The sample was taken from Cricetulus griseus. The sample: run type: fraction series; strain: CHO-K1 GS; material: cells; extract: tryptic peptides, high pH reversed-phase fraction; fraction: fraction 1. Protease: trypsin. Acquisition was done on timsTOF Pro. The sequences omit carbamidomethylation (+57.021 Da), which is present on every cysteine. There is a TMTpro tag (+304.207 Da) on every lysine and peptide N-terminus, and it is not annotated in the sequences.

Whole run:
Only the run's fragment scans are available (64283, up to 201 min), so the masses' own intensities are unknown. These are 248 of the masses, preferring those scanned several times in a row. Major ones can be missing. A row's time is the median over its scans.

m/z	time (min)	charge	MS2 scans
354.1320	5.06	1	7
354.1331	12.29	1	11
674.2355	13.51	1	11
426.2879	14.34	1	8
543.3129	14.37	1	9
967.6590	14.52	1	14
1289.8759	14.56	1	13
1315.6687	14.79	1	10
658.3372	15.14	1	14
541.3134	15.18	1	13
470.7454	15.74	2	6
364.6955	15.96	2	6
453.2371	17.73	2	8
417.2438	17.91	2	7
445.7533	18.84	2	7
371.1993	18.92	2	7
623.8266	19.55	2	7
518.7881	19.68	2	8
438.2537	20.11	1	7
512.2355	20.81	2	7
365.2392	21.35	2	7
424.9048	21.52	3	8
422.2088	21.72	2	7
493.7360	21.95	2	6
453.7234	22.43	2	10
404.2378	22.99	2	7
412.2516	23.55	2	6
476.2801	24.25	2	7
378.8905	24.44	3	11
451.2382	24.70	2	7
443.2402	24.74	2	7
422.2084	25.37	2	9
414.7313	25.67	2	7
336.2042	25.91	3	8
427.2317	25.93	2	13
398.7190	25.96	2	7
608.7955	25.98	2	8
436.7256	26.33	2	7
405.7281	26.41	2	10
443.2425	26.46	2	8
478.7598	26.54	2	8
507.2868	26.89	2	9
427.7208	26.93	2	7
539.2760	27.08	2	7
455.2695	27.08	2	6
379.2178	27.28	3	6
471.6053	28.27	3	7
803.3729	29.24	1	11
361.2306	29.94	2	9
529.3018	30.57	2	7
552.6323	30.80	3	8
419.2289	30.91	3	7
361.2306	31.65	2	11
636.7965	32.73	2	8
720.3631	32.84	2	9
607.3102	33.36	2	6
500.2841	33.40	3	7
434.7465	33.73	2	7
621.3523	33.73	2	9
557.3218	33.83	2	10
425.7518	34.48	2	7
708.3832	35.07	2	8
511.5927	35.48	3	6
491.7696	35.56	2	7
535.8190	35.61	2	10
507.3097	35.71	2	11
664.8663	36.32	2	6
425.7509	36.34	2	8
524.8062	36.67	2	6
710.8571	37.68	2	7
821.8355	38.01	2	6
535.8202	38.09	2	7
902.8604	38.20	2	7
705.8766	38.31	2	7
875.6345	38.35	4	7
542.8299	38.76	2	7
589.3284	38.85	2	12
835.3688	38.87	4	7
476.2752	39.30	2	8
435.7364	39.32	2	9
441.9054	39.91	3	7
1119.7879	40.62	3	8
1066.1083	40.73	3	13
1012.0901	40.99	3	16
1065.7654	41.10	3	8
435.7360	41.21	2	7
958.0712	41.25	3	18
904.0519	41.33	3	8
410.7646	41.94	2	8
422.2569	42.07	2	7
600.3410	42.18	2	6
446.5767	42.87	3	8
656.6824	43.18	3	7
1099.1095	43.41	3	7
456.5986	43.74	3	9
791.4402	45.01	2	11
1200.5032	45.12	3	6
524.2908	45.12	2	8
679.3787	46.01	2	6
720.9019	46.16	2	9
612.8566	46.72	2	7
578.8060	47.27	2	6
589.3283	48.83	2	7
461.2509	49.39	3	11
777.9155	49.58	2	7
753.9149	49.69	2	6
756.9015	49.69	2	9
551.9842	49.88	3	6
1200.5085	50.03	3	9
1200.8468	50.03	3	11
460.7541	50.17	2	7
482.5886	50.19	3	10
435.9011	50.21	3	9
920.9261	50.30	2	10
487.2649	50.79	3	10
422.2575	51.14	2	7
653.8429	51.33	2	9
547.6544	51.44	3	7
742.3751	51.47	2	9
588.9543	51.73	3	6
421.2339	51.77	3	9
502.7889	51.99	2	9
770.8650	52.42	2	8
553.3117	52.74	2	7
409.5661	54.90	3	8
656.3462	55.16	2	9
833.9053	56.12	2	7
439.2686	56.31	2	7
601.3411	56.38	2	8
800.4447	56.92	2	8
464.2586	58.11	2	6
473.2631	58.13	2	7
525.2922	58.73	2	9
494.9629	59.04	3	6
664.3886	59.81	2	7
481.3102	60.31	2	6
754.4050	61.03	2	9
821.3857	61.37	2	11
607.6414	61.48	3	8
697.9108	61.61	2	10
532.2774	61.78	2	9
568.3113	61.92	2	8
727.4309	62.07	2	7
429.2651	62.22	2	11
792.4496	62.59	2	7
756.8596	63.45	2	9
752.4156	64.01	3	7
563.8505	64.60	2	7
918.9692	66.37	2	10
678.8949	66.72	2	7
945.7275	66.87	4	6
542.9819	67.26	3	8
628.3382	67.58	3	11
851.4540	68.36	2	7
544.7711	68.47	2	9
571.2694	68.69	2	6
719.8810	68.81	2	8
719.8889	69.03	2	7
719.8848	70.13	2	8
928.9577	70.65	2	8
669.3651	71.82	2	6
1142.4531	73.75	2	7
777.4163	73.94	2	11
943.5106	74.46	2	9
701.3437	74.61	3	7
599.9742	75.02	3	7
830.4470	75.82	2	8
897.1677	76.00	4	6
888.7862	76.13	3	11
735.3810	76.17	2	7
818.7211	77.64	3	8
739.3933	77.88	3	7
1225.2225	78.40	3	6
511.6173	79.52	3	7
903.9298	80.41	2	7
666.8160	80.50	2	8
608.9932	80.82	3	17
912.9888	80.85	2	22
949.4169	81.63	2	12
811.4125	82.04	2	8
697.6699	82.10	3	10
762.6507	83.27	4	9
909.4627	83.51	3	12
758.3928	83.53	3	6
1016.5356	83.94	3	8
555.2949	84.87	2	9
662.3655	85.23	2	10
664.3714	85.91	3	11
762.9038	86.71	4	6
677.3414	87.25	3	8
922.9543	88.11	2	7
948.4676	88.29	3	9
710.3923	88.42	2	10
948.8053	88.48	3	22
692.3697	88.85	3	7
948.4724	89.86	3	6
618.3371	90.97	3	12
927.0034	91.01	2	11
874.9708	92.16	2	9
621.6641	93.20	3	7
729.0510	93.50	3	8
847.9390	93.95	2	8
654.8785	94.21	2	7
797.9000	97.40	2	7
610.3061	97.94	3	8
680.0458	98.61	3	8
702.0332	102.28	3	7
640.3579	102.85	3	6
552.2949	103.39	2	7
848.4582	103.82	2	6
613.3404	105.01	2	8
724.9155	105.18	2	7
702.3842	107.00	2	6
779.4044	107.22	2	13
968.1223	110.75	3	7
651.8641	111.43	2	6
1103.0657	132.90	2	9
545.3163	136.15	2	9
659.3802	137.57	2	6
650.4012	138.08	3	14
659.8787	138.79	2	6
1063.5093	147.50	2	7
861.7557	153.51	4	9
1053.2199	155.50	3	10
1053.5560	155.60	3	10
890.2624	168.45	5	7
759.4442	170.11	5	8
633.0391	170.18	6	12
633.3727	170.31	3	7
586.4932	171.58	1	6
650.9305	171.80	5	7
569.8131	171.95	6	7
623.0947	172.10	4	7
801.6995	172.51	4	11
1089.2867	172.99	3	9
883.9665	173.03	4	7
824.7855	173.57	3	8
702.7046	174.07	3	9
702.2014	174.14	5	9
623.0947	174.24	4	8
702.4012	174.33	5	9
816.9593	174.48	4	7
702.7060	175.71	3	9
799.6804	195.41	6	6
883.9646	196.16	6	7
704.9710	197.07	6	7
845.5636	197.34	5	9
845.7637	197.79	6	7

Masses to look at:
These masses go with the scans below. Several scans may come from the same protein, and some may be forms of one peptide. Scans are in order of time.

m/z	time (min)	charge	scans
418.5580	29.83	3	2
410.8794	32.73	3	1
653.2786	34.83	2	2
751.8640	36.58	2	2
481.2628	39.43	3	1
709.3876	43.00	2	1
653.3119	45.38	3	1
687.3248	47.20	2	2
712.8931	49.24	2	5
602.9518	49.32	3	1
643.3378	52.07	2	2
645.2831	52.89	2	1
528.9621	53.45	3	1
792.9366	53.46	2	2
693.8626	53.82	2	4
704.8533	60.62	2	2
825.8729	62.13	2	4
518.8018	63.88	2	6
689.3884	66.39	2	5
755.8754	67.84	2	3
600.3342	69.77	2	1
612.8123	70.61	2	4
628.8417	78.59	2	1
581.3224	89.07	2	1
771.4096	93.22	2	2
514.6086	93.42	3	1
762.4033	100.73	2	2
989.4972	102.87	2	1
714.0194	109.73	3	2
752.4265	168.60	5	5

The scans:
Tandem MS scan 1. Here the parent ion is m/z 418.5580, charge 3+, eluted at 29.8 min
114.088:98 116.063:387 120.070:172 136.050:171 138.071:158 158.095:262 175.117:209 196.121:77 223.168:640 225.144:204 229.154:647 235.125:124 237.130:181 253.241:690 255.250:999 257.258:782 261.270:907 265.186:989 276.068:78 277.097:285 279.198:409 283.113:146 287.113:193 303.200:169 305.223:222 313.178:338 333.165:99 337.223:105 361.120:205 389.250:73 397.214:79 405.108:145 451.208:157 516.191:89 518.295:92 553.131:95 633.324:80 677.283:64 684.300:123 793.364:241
Top candidate: RCDELTR
Confidence in the match: 0.90
Ion assignments:
m/z 158.095: y1-NH3
m/z 175.117: y1
m/z 389.250: y3
m/z 518.295: y4
m/z 633.324: y5
m/z 793.364: y6

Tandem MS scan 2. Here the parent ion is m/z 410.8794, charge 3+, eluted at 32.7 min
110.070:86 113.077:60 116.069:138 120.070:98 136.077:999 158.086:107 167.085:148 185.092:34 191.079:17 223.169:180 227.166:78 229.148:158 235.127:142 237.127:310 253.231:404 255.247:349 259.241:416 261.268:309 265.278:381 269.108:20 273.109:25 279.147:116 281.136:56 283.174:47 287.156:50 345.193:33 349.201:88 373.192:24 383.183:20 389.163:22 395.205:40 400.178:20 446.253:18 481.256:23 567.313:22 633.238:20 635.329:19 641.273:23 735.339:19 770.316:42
Top candidate: REMDGYR
Confidence in the match: 0.90
Ion assignments:
m/z 136.077: Y immonium
m/z 395.205: y3
m/z 641.273: y5
m/z 770.316: y6

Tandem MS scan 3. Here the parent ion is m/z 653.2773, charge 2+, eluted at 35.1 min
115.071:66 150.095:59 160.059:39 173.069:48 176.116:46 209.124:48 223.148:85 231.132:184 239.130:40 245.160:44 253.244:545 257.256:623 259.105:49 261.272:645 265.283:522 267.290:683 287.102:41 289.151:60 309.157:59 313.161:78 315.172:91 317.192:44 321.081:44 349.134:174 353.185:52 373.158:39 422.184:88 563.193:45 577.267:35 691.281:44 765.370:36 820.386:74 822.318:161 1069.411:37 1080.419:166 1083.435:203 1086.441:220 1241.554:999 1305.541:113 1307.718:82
Top candidate: DMAM[Oxidation]DSCR
Confidence in the match: 0.30
Alternatives: DM[Oxidation]AMDSCR, probability 0.25
Ion assignments (top candidate):
m/z 422.184: y3
m/z 691.281: y6-CH4SO
m/z 820.386: b5-CH4SO
m/z 822.318: y7-CH4SO

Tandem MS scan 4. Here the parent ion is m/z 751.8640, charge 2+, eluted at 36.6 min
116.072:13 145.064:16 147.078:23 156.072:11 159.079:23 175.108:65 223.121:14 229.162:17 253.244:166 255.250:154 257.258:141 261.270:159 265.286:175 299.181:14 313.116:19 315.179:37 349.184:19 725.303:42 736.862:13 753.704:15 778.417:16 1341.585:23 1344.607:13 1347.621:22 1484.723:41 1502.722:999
Top candidate: TLSGDSSSDSSR
Confidence in the match: 0.60
Ion assignments:
m/z 349.184: y3
m/z 725.303: y7
m/z 778.417: b5
m/z 1502.722: parent

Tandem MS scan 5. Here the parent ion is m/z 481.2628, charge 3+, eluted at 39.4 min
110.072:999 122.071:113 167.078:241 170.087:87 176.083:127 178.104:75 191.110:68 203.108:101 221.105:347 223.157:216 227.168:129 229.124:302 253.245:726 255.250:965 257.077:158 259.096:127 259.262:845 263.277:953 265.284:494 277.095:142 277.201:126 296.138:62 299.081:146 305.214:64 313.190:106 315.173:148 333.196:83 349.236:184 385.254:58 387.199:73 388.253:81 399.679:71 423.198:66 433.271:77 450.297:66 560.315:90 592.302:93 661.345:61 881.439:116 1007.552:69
Top candidate: QQETEHLPR
Confidence in the match: 0.90
Ion assignments:
m/z 110.072: H immonium
m/z 305.214: intact tag
m/z 385.254: y3
m/z 433.271: b1
m/z 881.439: y7

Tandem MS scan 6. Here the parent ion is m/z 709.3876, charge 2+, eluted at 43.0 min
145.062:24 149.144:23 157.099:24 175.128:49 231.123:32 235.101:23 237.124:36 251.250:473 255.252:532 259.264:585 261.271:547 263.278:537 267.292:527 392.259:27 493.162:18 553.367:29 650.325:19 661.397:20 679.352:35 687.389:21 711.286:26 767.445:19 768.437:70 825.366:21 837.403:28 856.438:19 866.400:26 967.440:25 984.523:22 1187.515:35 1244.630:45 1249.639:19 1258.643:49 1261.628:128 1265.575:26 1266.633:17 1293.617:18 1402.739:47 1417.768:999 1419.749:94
Top candidate: ETDSETK
Confidence in the match: 0.50
Ion assignments:
m/z 650.325: b3
m/z 768.437: y4
m/z 866.400: b5
m/z 967.440: b6
m/z 984.523: y6

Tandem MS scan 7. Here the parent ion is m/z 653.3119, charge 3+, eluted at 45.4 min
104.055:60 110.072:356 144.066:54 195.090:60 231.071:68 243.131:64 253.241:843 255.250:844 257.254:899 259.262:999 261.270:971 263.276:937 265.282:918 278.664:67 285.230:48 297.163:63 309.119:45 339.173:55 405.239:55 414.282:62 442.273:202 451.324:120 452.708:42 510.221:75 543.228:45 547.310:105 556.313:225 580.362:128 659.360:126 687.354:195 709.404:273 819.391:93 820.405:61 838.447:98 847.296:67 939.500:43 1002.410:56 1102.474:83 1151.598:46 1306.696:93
Top candidate: HNMCGDTEEEK
Confidence in the match: 0.99
Ion assignments:
m/z 104.055: M immonium
m/z 110.072: H immonium
m/z 278.664: b2^2
m/z 414.282: a1
m/z 442.273: b1
m/z 451.324: y1
m/z 452.708: b5^2
m/z 510.221: b6^2
m/z 556.313: b2
m/z 580.362: y2
m/z 659.360: a3
m/z 687.354: b3
m/z 709.404: y3
m/z 838.447: y4
m/z 939.500: y5
m/z 1002.410: b6-NH3
m/z 1102.474: b7-H2O

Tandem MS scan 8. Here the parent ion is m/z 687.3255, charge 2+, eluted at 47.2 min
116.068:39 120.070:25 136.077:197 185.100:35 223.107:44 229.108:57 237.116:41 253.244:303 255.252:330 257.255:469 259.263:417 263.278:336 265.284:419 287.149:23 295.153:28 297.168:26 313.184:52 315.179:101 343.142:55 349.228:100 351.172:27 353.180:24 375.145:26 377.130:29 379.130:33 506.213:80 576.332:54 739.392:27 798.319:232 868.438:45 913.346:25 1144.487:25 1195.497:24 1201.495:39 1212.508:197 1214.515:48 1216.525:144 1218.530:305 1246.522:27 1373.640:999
Top candidate: GVDYEGGGCR
Confidence in the match: 0.90
Ion assignments:
m/z 136.077: Y immonium
m/z 375.145: y3-NH3
m/z 506.213: y5
m/z 576.332: b3
m/z 739.392: b4
m/z 798.319: y7
m/z 868.438: b5
m/z 913.346: y8
m/z 1373.640: parent

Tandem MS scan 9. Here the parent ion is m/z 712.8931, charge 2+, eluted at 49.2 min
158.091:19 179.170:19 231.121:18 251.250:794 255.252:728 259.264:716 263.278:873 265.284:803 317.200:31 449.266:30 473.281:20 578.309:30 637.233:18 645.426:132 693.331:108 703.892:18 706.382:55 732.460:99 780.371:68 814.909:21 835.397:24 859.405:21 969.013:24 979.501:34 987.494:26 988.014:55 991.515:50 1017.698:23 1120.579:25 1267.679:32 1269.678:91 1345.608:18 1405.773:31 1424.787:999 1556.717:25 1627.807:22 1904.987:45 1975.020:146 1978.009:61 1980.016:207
Top candidate: GSEDSPPK
Confidence in the match: 0.90
Ion assignments:
m/z 449.266: b2
m/z 578.309: b3
m/z 645.426: y3
m/z 693.331: b4
m/z 703.892: parent-H2O^2
m/z 732.460: y4
m/z 780.371: b5
m/z 859.405: b6-H2O
m/z 1424.787: parent

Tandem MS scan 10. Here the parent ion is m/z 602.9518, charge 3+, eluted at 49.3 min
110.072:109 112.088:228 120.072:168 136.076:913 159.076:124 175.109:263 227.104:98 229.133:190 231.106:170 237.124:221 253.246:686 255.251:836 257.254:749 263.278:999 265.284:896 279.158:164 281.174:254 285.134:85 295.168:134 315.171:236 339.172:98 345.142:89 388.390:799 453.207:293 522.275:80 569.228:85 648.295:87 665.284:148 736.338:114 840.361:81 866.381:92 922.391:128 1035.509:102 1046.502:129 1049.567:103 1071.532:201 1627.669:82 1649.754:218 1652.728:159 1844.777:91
Top candidate: RYTCGEAPDYDR
Confidence in the match: 0.90
Ion assignments:
m/z 112.088: R-NH3 immonium
m/z 136.076: Y immonium
m/z 227.104: y3^2
m/z 453.207: y3
m/z 665.284: y5
m/z 736.338: y6
m/z 922.391: y8
m/z 1071.532: b6

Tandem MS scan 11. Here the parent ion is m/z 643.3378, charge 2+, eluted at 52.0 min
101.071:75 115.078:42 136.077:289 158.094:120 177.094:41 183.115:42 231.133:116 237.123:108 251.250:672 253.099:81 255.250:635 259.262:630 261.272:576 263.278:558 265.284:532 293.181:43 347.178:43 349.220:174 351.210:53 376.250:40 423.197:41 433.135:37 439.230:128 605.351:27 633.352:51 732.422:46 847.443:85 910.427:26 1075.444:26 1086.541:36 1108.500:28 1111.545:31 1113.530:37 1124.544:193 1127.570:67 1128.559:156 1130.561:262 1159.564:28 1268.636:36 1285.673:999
Top candidate: AQEVDTYR
Confidence in the match: 0.60
Ion assignments:
m/z 101.071: Q immonium
m/z 136.077: Y immonium
m/z 158.094: y1-NH3
m/z 376.250: b1
m/z 439.230: y3
m/z 605.351: a3
m/z 633.352: b3
m/z 732.422: b4
m/z 847.443: b5
m/z 910.427: y7
m/z 1111.545: b7
m/z 1285.673: parent

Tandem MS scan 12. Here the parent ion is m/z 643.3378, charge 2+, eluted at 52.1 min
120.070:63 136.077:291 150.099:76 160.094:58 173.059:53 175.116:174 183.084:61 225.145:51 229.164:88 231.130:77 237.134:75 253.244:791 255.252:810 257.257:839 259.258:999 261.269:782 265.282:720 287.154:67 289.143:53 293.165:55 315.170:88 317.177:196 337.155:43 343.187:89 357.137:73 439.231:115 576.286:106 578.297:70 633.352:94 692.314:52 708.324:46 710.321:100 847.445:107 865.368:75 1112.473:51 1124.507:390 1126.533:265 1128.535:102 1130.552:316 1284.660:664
Top candidate: none found

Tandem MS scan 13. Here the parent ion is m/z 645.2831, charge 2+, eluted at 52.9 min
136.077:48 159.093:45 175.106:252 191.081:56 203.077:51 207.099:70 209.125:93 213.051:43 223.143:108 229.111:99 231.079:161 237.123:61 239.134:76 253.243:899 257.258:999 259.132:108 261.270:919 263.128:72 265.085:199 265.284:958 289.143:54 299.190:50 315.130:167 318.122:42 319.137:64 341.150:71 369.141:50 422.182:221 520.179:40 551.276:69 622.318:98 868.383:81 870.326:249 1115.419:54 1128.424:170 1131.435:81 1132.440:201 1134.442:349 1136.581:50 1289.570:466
Top candidate: DMAMDSCR
Confidence in the match: 0.90
Ion assignments:
m/z 318.122: y2-NH3
m/z 422.182: y3
m/z 520.179: y4-NH3
m/z 551.276: b2
m/z 622.318: b3
m/z 868.383: b5
m/z 870.326: y7

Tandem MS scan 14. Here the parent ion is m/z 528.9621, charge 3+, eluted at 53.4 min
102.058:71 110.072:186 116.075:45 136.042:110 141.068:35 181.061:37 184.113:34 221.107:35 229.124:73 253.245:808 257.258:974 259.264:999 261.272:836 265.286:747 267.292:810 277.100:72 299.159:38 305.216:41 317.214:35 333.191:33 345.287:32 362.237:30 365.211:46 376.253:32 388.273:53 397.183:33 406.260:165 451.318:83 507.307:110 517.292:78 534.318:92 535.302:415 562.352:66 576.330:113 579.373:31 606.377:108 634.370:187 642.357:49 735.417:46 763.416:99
Top candidate: TEVEENQK
Confidence in the match: 0.99
Ion assignments:
m/z 406.260: b1
m/z 451.318: y1
m/z 507.307: a2
m/z 517.292: b2-H2O
m/z 535.302: b2
m/z 562.352: y2-NH3
m/z 579.373: y2
m/z 606.377: a3
m/z 634.370: b3
m/z 735.417: a4
m/z 763.416: b4

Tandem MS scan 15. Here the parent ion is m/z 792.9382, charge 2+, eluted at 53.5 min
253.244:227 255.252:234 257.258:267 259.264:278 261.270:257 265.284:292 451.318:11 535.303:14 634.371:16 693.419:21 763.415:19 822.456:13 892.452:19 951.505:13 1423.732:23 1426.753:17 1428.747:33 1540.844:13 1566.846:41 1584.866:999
The same neutral mass as scan 14, in a different charge state and at about the same time. The peaks in common include scan 14's b2, b3, b4 and y1.
Top candidate: TEVEENQK
Confidence in the match: 0.90
Ion assignments:
m/z 451.318: y1
m/z 535.303: b2
m/z 634.371: b3
m/z 693.419: y3
m/z 763.415: b4
m/z 822.456: y4
m/z 892.452: b5
m/z 951.505: y5
m/z 1584.866: parent

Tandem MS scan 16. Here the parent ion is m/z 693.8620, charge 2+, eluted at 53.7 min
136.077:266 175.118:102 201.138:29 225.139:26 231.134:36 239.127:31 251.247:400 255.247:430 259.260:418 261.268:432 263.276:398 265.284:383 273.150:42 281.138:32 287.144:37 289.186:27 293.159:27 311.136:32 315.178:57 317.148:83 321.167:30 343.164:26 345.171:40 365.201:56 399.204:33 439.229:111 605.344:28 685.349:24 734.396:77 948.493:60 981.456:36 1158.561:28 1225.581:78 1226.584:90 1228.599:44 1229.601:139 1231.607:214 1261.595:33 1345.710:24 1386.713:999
Top candidate: TAQEVDTYR
Confidence in the match: 0.90
Ion assignments:
m/z 136.077: Y immonium
m/z 175.118: y1
m/z 439.229: y3
m/z 685.349: parent-NH3^2
m/z 734.396: b4
m/z 948.493: b6
m/z 981.456: y8
m/z 1386.713: parent

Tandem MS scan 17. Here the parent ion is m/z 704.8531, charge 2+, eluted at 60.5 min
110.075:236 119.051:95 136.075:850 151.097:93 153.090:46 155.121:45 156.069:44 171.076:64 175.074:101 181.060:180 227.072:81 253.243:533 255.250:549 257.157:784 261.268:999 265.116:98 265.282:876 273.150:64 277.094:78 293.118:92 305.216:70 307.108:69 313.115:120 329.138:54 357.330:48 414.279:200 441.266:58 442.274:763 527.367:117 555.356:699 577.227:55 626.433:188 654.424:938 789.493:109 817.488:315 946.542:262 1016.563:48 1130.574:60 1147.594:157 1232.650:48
Top candidate: HLVYESDQN
Confidence in the match: 0.95
Ion assignments:
m/z 136.075: Y immonium
m/z 305.216: intact tag
m/z 414.279: a1
m/z 442.274: b1
m/z 527.367: a2
m/z 555.356: b2
m/z 626.433: a3
m/z 654.424: b3
m/z 789.493: a4
m/z 817.488: b4
m/z 1130.574: b7-H2O

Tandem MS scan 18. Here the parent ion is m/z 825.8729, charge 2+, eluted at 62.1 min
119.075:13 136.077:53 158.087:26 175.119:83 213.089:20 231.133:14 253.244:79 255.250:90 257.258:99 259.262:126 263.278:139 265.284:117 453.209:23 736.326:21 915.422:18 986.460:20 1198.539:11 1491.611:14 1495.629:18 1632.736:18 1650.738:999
Against scan 10, the neutral mass is about 156.10 Da lighter. Recurring here: scan 10's y3 and y6. Shifted by that mass: that scan's b6 to 915.422 (b5 here).
Top candidate: YTCGEAPDYDR
Confidence in the match: 0.90
Ion assignments:
m/z 136.077: Y immonium
m/z 175.119: y1
m/z 453.209: y3
m/z 736.326: y6
m/z 915.422: b5
m/z 986.460: b6
m/z 1198.539: b8
m/z 1650.738: parent

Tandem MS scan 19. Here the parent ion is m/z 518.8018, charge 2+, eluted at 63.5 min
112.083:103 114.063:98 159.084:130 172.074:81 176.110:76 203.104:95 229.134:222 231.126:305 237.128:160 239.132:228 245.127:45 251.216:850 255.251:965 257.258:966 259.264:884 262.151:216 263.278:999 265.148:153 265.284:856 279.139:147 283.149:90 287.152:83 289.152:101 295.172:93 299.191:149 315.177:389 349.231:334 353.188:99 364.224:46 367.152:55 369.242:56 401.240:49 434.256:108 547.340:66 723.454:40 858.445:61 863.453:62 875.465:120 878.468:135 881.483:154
Top candidate: no peptide assigned

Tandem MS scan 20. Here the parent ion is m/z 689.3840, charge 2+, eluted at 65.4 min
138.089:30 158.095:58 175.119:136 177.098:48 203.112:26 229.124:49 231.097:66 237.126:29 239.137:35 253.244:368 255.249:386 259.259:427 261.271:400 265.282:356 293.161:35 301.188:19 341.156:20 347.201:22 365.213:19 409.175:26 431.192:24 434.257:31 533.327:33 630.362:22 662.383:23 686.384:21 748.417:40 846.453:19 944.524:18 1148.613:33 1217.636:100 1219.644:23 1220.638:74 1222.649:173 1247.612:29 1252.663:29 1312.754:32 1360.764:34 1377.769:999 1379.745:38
Top candidate: EVQSQLVDR
Confidence in the match: 0.90
Ion assignments:
m/z 158.095: y1-NH3
m/z 175.119: y1
m/z 434.257: b1
m/z 533.327: b2
m/z 630.362: y5
m/z 748.417: b4
m/z 944.524: y8
m/z 1377.769: parent

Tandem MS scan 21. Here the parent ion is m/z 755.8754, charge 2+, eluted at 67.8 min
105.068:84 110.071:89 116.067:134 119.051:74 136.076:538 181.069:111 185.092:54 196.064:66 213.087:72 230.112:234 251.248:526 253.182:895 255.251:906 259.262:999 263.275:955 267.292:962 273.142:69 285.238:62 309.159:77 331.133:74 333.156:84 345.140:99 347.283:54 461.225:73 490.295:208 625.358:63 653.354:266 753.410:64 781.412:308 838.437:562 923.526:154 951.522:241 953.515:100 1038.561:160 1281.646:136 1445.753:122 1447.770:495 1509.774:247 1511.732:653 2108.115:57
Top candidate: GQYQGLSQDPN
Confidence in the match: 0.99
Ion assignments:
m/z 136.076: Y immonium
m/z 213.087: y2-NH3
m/z 230.112: y2
m/z 345.140: y3
m/z 490.295: b2
m/z 625.358: a3
m/z 653.354: b3
m/z 781.412: b4
m/z 838.437: b5
m/z 923.526: a6
m/z 951.522: b6
m/z 1038.561: b7
m/z 1281.646: b9

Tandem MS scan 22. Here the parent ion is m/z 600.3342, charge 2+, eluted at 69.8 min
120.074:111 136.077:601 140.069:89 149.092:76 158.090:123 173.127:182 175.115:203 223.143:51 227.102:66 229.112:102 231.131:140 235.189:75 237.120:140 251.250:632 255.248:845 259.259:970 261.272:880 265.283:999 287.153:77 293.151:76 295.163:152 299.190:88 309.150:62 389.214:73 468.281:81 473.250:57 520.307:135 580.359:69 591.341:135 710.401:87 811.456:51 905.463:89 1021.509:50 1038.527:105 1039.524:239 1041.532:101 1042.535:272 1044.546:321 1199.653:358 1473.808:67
Top candidate: YIETVDR
Confidence in the match: 0.90
Ion assignments:
m/z 136.077: Y immonium
m/z 158.090: y1-NH3
m/z 237.120: y4-NH3^2
m/z 389.214: y3
m/z 468.281: b1
m/z 710.401: b3
m/z 811.456: b4
m/z 1199.653: parent

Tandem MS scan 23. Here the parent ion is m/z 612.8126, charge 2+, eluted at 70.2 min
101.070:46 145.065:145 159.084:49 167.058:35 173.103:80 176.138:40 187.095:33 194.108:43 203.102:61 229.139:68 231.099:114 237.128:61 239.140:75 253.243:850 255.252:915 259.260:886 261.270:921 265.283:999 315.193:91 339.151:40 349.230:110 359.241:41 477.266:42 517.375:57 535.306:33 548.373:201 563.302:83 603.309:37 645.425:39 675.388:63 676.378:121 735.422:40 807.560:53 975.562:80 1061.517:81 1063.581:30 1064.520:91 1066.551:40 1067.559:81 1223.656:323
Top candidate: no reliable match

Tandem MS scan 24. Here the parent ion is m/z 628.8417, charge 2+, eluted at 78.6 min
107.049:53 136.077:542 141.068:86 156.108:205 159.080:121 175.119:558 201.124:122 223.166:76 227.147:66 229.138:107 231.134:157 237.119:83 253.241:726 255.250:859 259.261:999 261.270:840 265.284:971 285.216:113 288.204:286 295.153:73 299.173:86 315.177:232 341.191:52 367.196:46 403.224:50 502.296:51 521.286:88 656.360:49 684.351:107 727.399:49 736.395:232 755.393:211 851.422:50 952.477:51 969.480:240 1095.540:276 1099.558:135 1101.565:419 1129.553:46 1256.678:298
Top candidate: TDYAVDIR
Confidence in the match: 0.99
Ion assignments:
m/z 136.077: Y immonium
m/z 175.119: y1
m/z 288.204: y2
m/z 403.224: y3
m/z 502.296: y4
m/z 521.286: b2
m/z 656.360: a3
m/z 684.351: b3
m/z 736.395: y6
m/z 755.393: b4
m/z 851.422: y7
m/z 969.480: b6
m/z 1256.678: parent

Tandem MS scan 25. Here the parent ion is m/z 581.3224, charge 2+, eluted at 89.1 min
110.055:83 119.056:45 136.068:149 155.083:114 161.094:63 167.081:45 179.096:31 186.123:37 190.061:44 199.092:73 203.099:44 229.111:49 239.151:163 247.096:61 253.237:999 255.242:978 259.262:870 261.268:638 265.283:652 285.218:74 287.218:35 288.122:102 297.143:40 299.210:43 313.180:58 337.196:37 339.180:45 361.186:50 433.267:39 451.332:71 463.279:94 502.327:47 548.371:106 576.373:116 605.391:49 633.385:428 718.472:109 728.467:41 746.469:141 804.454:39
Top candidate: GTIGLQPGD
Confidence in the match: 0.50
Ion assignments:
m/z 288.122: y3
m/z 463.279: b2
m/z 548.371: a3
m/z 576.373: b3
m/z 605.391: a4
m/z 633.385: b4
m/z 718.472: a5
m/z 728.467: b5-H2O
m/z 746.469: b5

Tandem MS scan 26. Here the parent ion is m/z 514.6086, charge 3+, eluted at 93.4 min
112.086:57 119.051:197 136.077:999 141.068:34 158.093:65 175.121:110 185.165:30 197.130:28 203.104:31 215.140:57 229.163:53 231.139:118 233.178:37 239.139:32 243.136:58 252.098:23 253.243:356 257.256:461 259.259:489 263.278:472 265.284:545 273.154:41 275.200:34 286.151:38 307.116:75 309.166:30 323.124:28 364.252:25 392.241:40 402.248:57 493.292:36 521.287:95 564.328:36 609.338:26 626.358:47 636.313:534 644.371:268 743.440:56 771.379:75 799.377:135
Top candidate: SEDYVELVQR
Confidence in the match: 0.99
Ion assignments:
m/z 112.086: R-NH3 immonium
m/z 136.077: Y immonium
m/z 158.093: y1-NH3
m/z 175.121: y1
m/z 286.151: y2-NH3
m/z 364.252: a1
m/z 392.241: b1
m/z 402.248: y3
m/z 493.292: a2
m/z 521.287: b2
m/z 626.358: y5-H2O
m/z 636.313: b3
m/z 644.371: y5
m/z 743.440: y6
m/z 771.379: a4
m/z 799.377: b4

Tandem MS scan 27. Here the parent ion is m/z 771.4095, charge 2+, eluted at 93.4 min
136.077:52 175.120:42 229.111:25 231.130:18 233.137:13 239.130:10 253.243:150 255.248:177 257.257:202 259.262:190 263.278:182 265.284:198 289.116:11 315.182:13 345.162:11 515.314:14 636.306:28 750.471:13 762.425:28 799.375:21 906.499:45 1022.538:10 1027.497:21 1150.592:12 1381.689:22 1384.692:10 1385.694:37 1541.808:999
Same neutral mass as scan 26, at another charge and at about the same time. The peaks in common include that scan's b3, b4 and y1.
Top candidate: SEDYVELVQR
Confidence in the match: 0.90
Ion assignments:
m/z 136.077: Y immonium
m/z 175.120: y1
m/z 636.306: b3
m/z 799.375: b4
m/z 906.499: y7
m/z 1027.497: b6
m/z 1150.592: y9
m/z 1541.808: parent

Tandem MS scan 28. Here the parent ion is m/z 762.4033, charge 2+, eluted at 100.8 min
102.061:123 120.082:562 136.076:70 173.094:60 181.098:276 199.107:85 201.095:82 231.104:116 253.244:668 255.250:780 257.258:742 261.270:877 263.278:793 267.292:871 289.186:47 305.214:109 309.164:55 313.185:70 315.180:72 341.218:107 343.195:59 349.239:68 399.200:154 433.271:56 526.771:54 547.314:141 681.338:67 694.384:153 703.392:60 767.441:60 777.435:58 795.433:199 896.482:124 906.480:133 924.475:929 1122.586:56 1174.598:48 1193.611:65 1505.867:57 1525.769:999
Top candidate: QNFTEPTAIQA
Confidence in the match: 0.99
Ion assignments:
m/z 120.082: F immonium
m/z 305.214: intact tag
m/z 313.185: y3-H2O
m/z 433.271: b1
m/z 547.314: b2
m/z 694.384: b3
m/z 767.441: a4
m/z 795.433: b4
m/z 896.482: a5
m/z 924.475: b5
m/z 1122.586: b7
m/z 1193.611: b8

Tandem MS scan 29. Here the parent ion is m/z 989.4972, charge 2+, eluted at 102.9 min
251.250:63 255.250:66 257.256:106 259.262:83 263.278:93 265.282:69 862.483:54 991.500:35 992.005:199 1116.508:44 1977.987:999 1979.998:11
Top candidate: SILEDPPSISEGCGGR
Confidence in the match: 0.60
Ion assignments:
m/z 862.483: b5
m/z 1116.508: y11
m/z 1977.987: parent

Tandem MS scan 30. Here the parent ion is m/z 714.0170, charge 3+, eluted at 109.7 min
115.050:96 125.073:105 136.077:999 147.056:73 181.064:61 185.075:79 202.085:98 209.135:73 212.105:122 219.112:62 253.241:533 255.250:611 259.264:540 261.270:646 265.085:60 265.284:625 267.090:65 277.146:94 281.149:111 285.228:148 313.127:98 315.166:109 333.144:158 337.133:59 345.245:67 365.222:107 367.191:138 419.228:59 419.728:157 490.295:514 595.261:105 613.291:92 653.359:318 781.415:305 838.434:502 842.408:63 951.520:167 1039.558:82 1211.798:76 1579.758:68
Relative to scan 21, this peptide measures about 629.29 Da heavier. Shared peaks include that scan's b2, b3, b4, b5 and b6.
Top candidate: GQYQGLSQDPNSLSNLD
Confidence in the match: 0.80
Ion assignments:
m/z 136.077: Y immonium
m/z 315.166: int. NSL
m/z 490.295: b2
m/z 613.291: int. PNSLSN
m/z 653.359: b3
m/z 781.415: b4
m/z 838.434: b5
m/z 951.520: b6
m/z 1579.758: b12

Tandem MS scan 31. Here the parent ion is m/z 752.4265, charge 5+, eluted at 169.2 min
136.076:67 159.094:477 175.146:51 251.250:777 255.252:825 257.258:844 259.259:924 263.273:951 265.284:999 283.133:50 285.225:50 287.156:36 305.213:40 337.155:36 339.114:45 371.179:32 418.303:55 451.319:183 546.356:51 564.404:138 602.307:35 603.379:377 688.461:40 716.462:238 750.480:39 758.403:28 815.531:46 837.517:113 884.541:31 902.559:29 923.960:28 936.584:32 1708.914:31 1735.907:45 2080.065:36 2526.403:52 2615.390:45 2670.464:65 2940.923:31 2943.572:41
Top candidate: unidentified

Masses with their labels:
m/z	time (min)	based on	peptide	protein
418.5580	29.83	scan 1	RCDELTR	Ddx5
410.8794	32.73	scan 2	REMDGYR	Uggt1
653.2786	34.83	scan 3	DMAM[Oxidation]DSCR (only a guess)	procollagen-lysine 5-dioxygenase (A0A8C2MCH2), if the peptide is right
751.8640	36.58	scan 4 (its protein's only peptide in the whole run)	TLSGDSSSDSSR (uncertain)	Kdm2a, if the peptide is right (rests on one peptide)
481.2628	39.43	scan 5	QQETEHLPR	Myosin-15-like protein (A0A061I5I0)
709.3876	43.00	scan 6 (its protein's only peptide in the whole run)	ETDSETK (only a guess)	Erbin, if the peptide is right (rests on one peptide)
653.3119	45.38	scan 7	HNMCGDTEEEK	Glutathione S-transferase (A0A061IJD0)
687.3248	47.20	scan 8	GVDYEGGGCR	procollagen-lysine 5-dioxygenase (A0A8C2MCH2)
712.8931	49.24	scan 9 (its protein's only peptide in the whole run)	GSEDSPPK	PTDSS1 (rests on one peptide)
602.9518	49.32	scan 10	RYTCGEAPDYDR	Glutathione S-transferase (A0A061IJD0)
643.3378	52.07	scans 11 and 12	AQEVDTYR (uncertain)	Ddx5, if the peptide is right
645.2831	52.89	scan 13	DMAMDSCR	procollagen-lysine 5-dioxygenase (A0A8C2MCH2)
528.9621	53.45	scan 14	TEVEENQK	Uggt1
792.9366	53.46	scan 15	TEVEENQK	Uggt1
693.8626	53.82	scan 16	TAQEVDTYR	Ddx5
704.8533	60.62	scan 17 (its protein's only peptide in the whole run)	HLVYESDQN	Calumenin (G3GZ90) (rests on one peptide)
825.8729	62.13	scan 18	YTCGEAPDYDR	Glutathione S-transferase (A0A061IJD0)
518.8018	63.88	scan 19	unlabelled	-
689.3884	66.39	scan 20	EVQSQLVDR	Myosin-15-like protein (A0A061I5I0)
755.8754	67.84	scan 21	GQYQGLSQDPN	Uggt1
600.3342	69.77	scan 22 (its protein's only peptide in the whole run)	YIETVDR	Eukaryotic elongation factor 2 kinase (G3IHK4) (rests on one peptide)
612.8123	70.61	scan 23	unlabelled	-
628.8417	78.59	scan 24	TDYAVDIR	Uggt1
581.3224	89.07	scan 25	GTIGLQPGD (uncertain)	Uggt1, if the peptide is right
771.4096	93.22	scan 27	SEDYVELVQR	procollagen-lysine 5-dioxygenase (A0A8C2MCH2)
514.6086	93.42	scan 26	SEDYVELVQR	procollagen-lysine 5-dioxygenase (A0A8C2MCH2)
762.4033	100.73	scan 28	QNFTEPTAIQA	Ddx5
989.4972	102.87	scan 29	SILEDPPSISEGCGGR (uncertain)	Ints13, if the peptide is right
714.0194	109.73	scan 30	GQYQGLSQDPNSLSNLD (uncertain)	Uggt1, if the peptide is right
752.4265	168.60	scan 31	unlabelled	-

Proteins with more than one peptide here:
- Scans 1, 16 and 28: 3 peptides of Probable ATP-dependent RNA helicase DDX5 (Ddx5, G3HCT4). These scans cover residues 69-77, 112-122 and 353-359 of its 615 residues. Scan 11 may belong here too.
- Scans 2, 14, 15, 21 and 24: 4 peptides of UDP-glucose:glycoprotein glucosyltransferase 1 (Uggt1, A0A9J7EYJ7). These scans cover residues 381-388, 457-464, 1400-1406 and 1446-1456 of its 1555 residues. Scans 25 and 30 may belong here too.
- Scans 5 and 20: 2 peptides of Myosin-15-like protein (H671_4g11865, A0A061I5I0). These scans cover residues 587-595 and 819-827 of its 2890 residues.
- Scans 7, 10 and 18: 3 peptides of Glutathione S-transferase (H671_1g2859, A0A061IJD0). These scans cover residues 38-49 and 90-100 of its 248 residues.
- Scans 8, 13, 26 and 27: 3 peptides of procollagen-lysine 5-dioxygenase (A0A8C2MCH2). These scans cover residues 348-355, 416-425 and 658-667 of its 713 residues. Scan 3 may belong here too.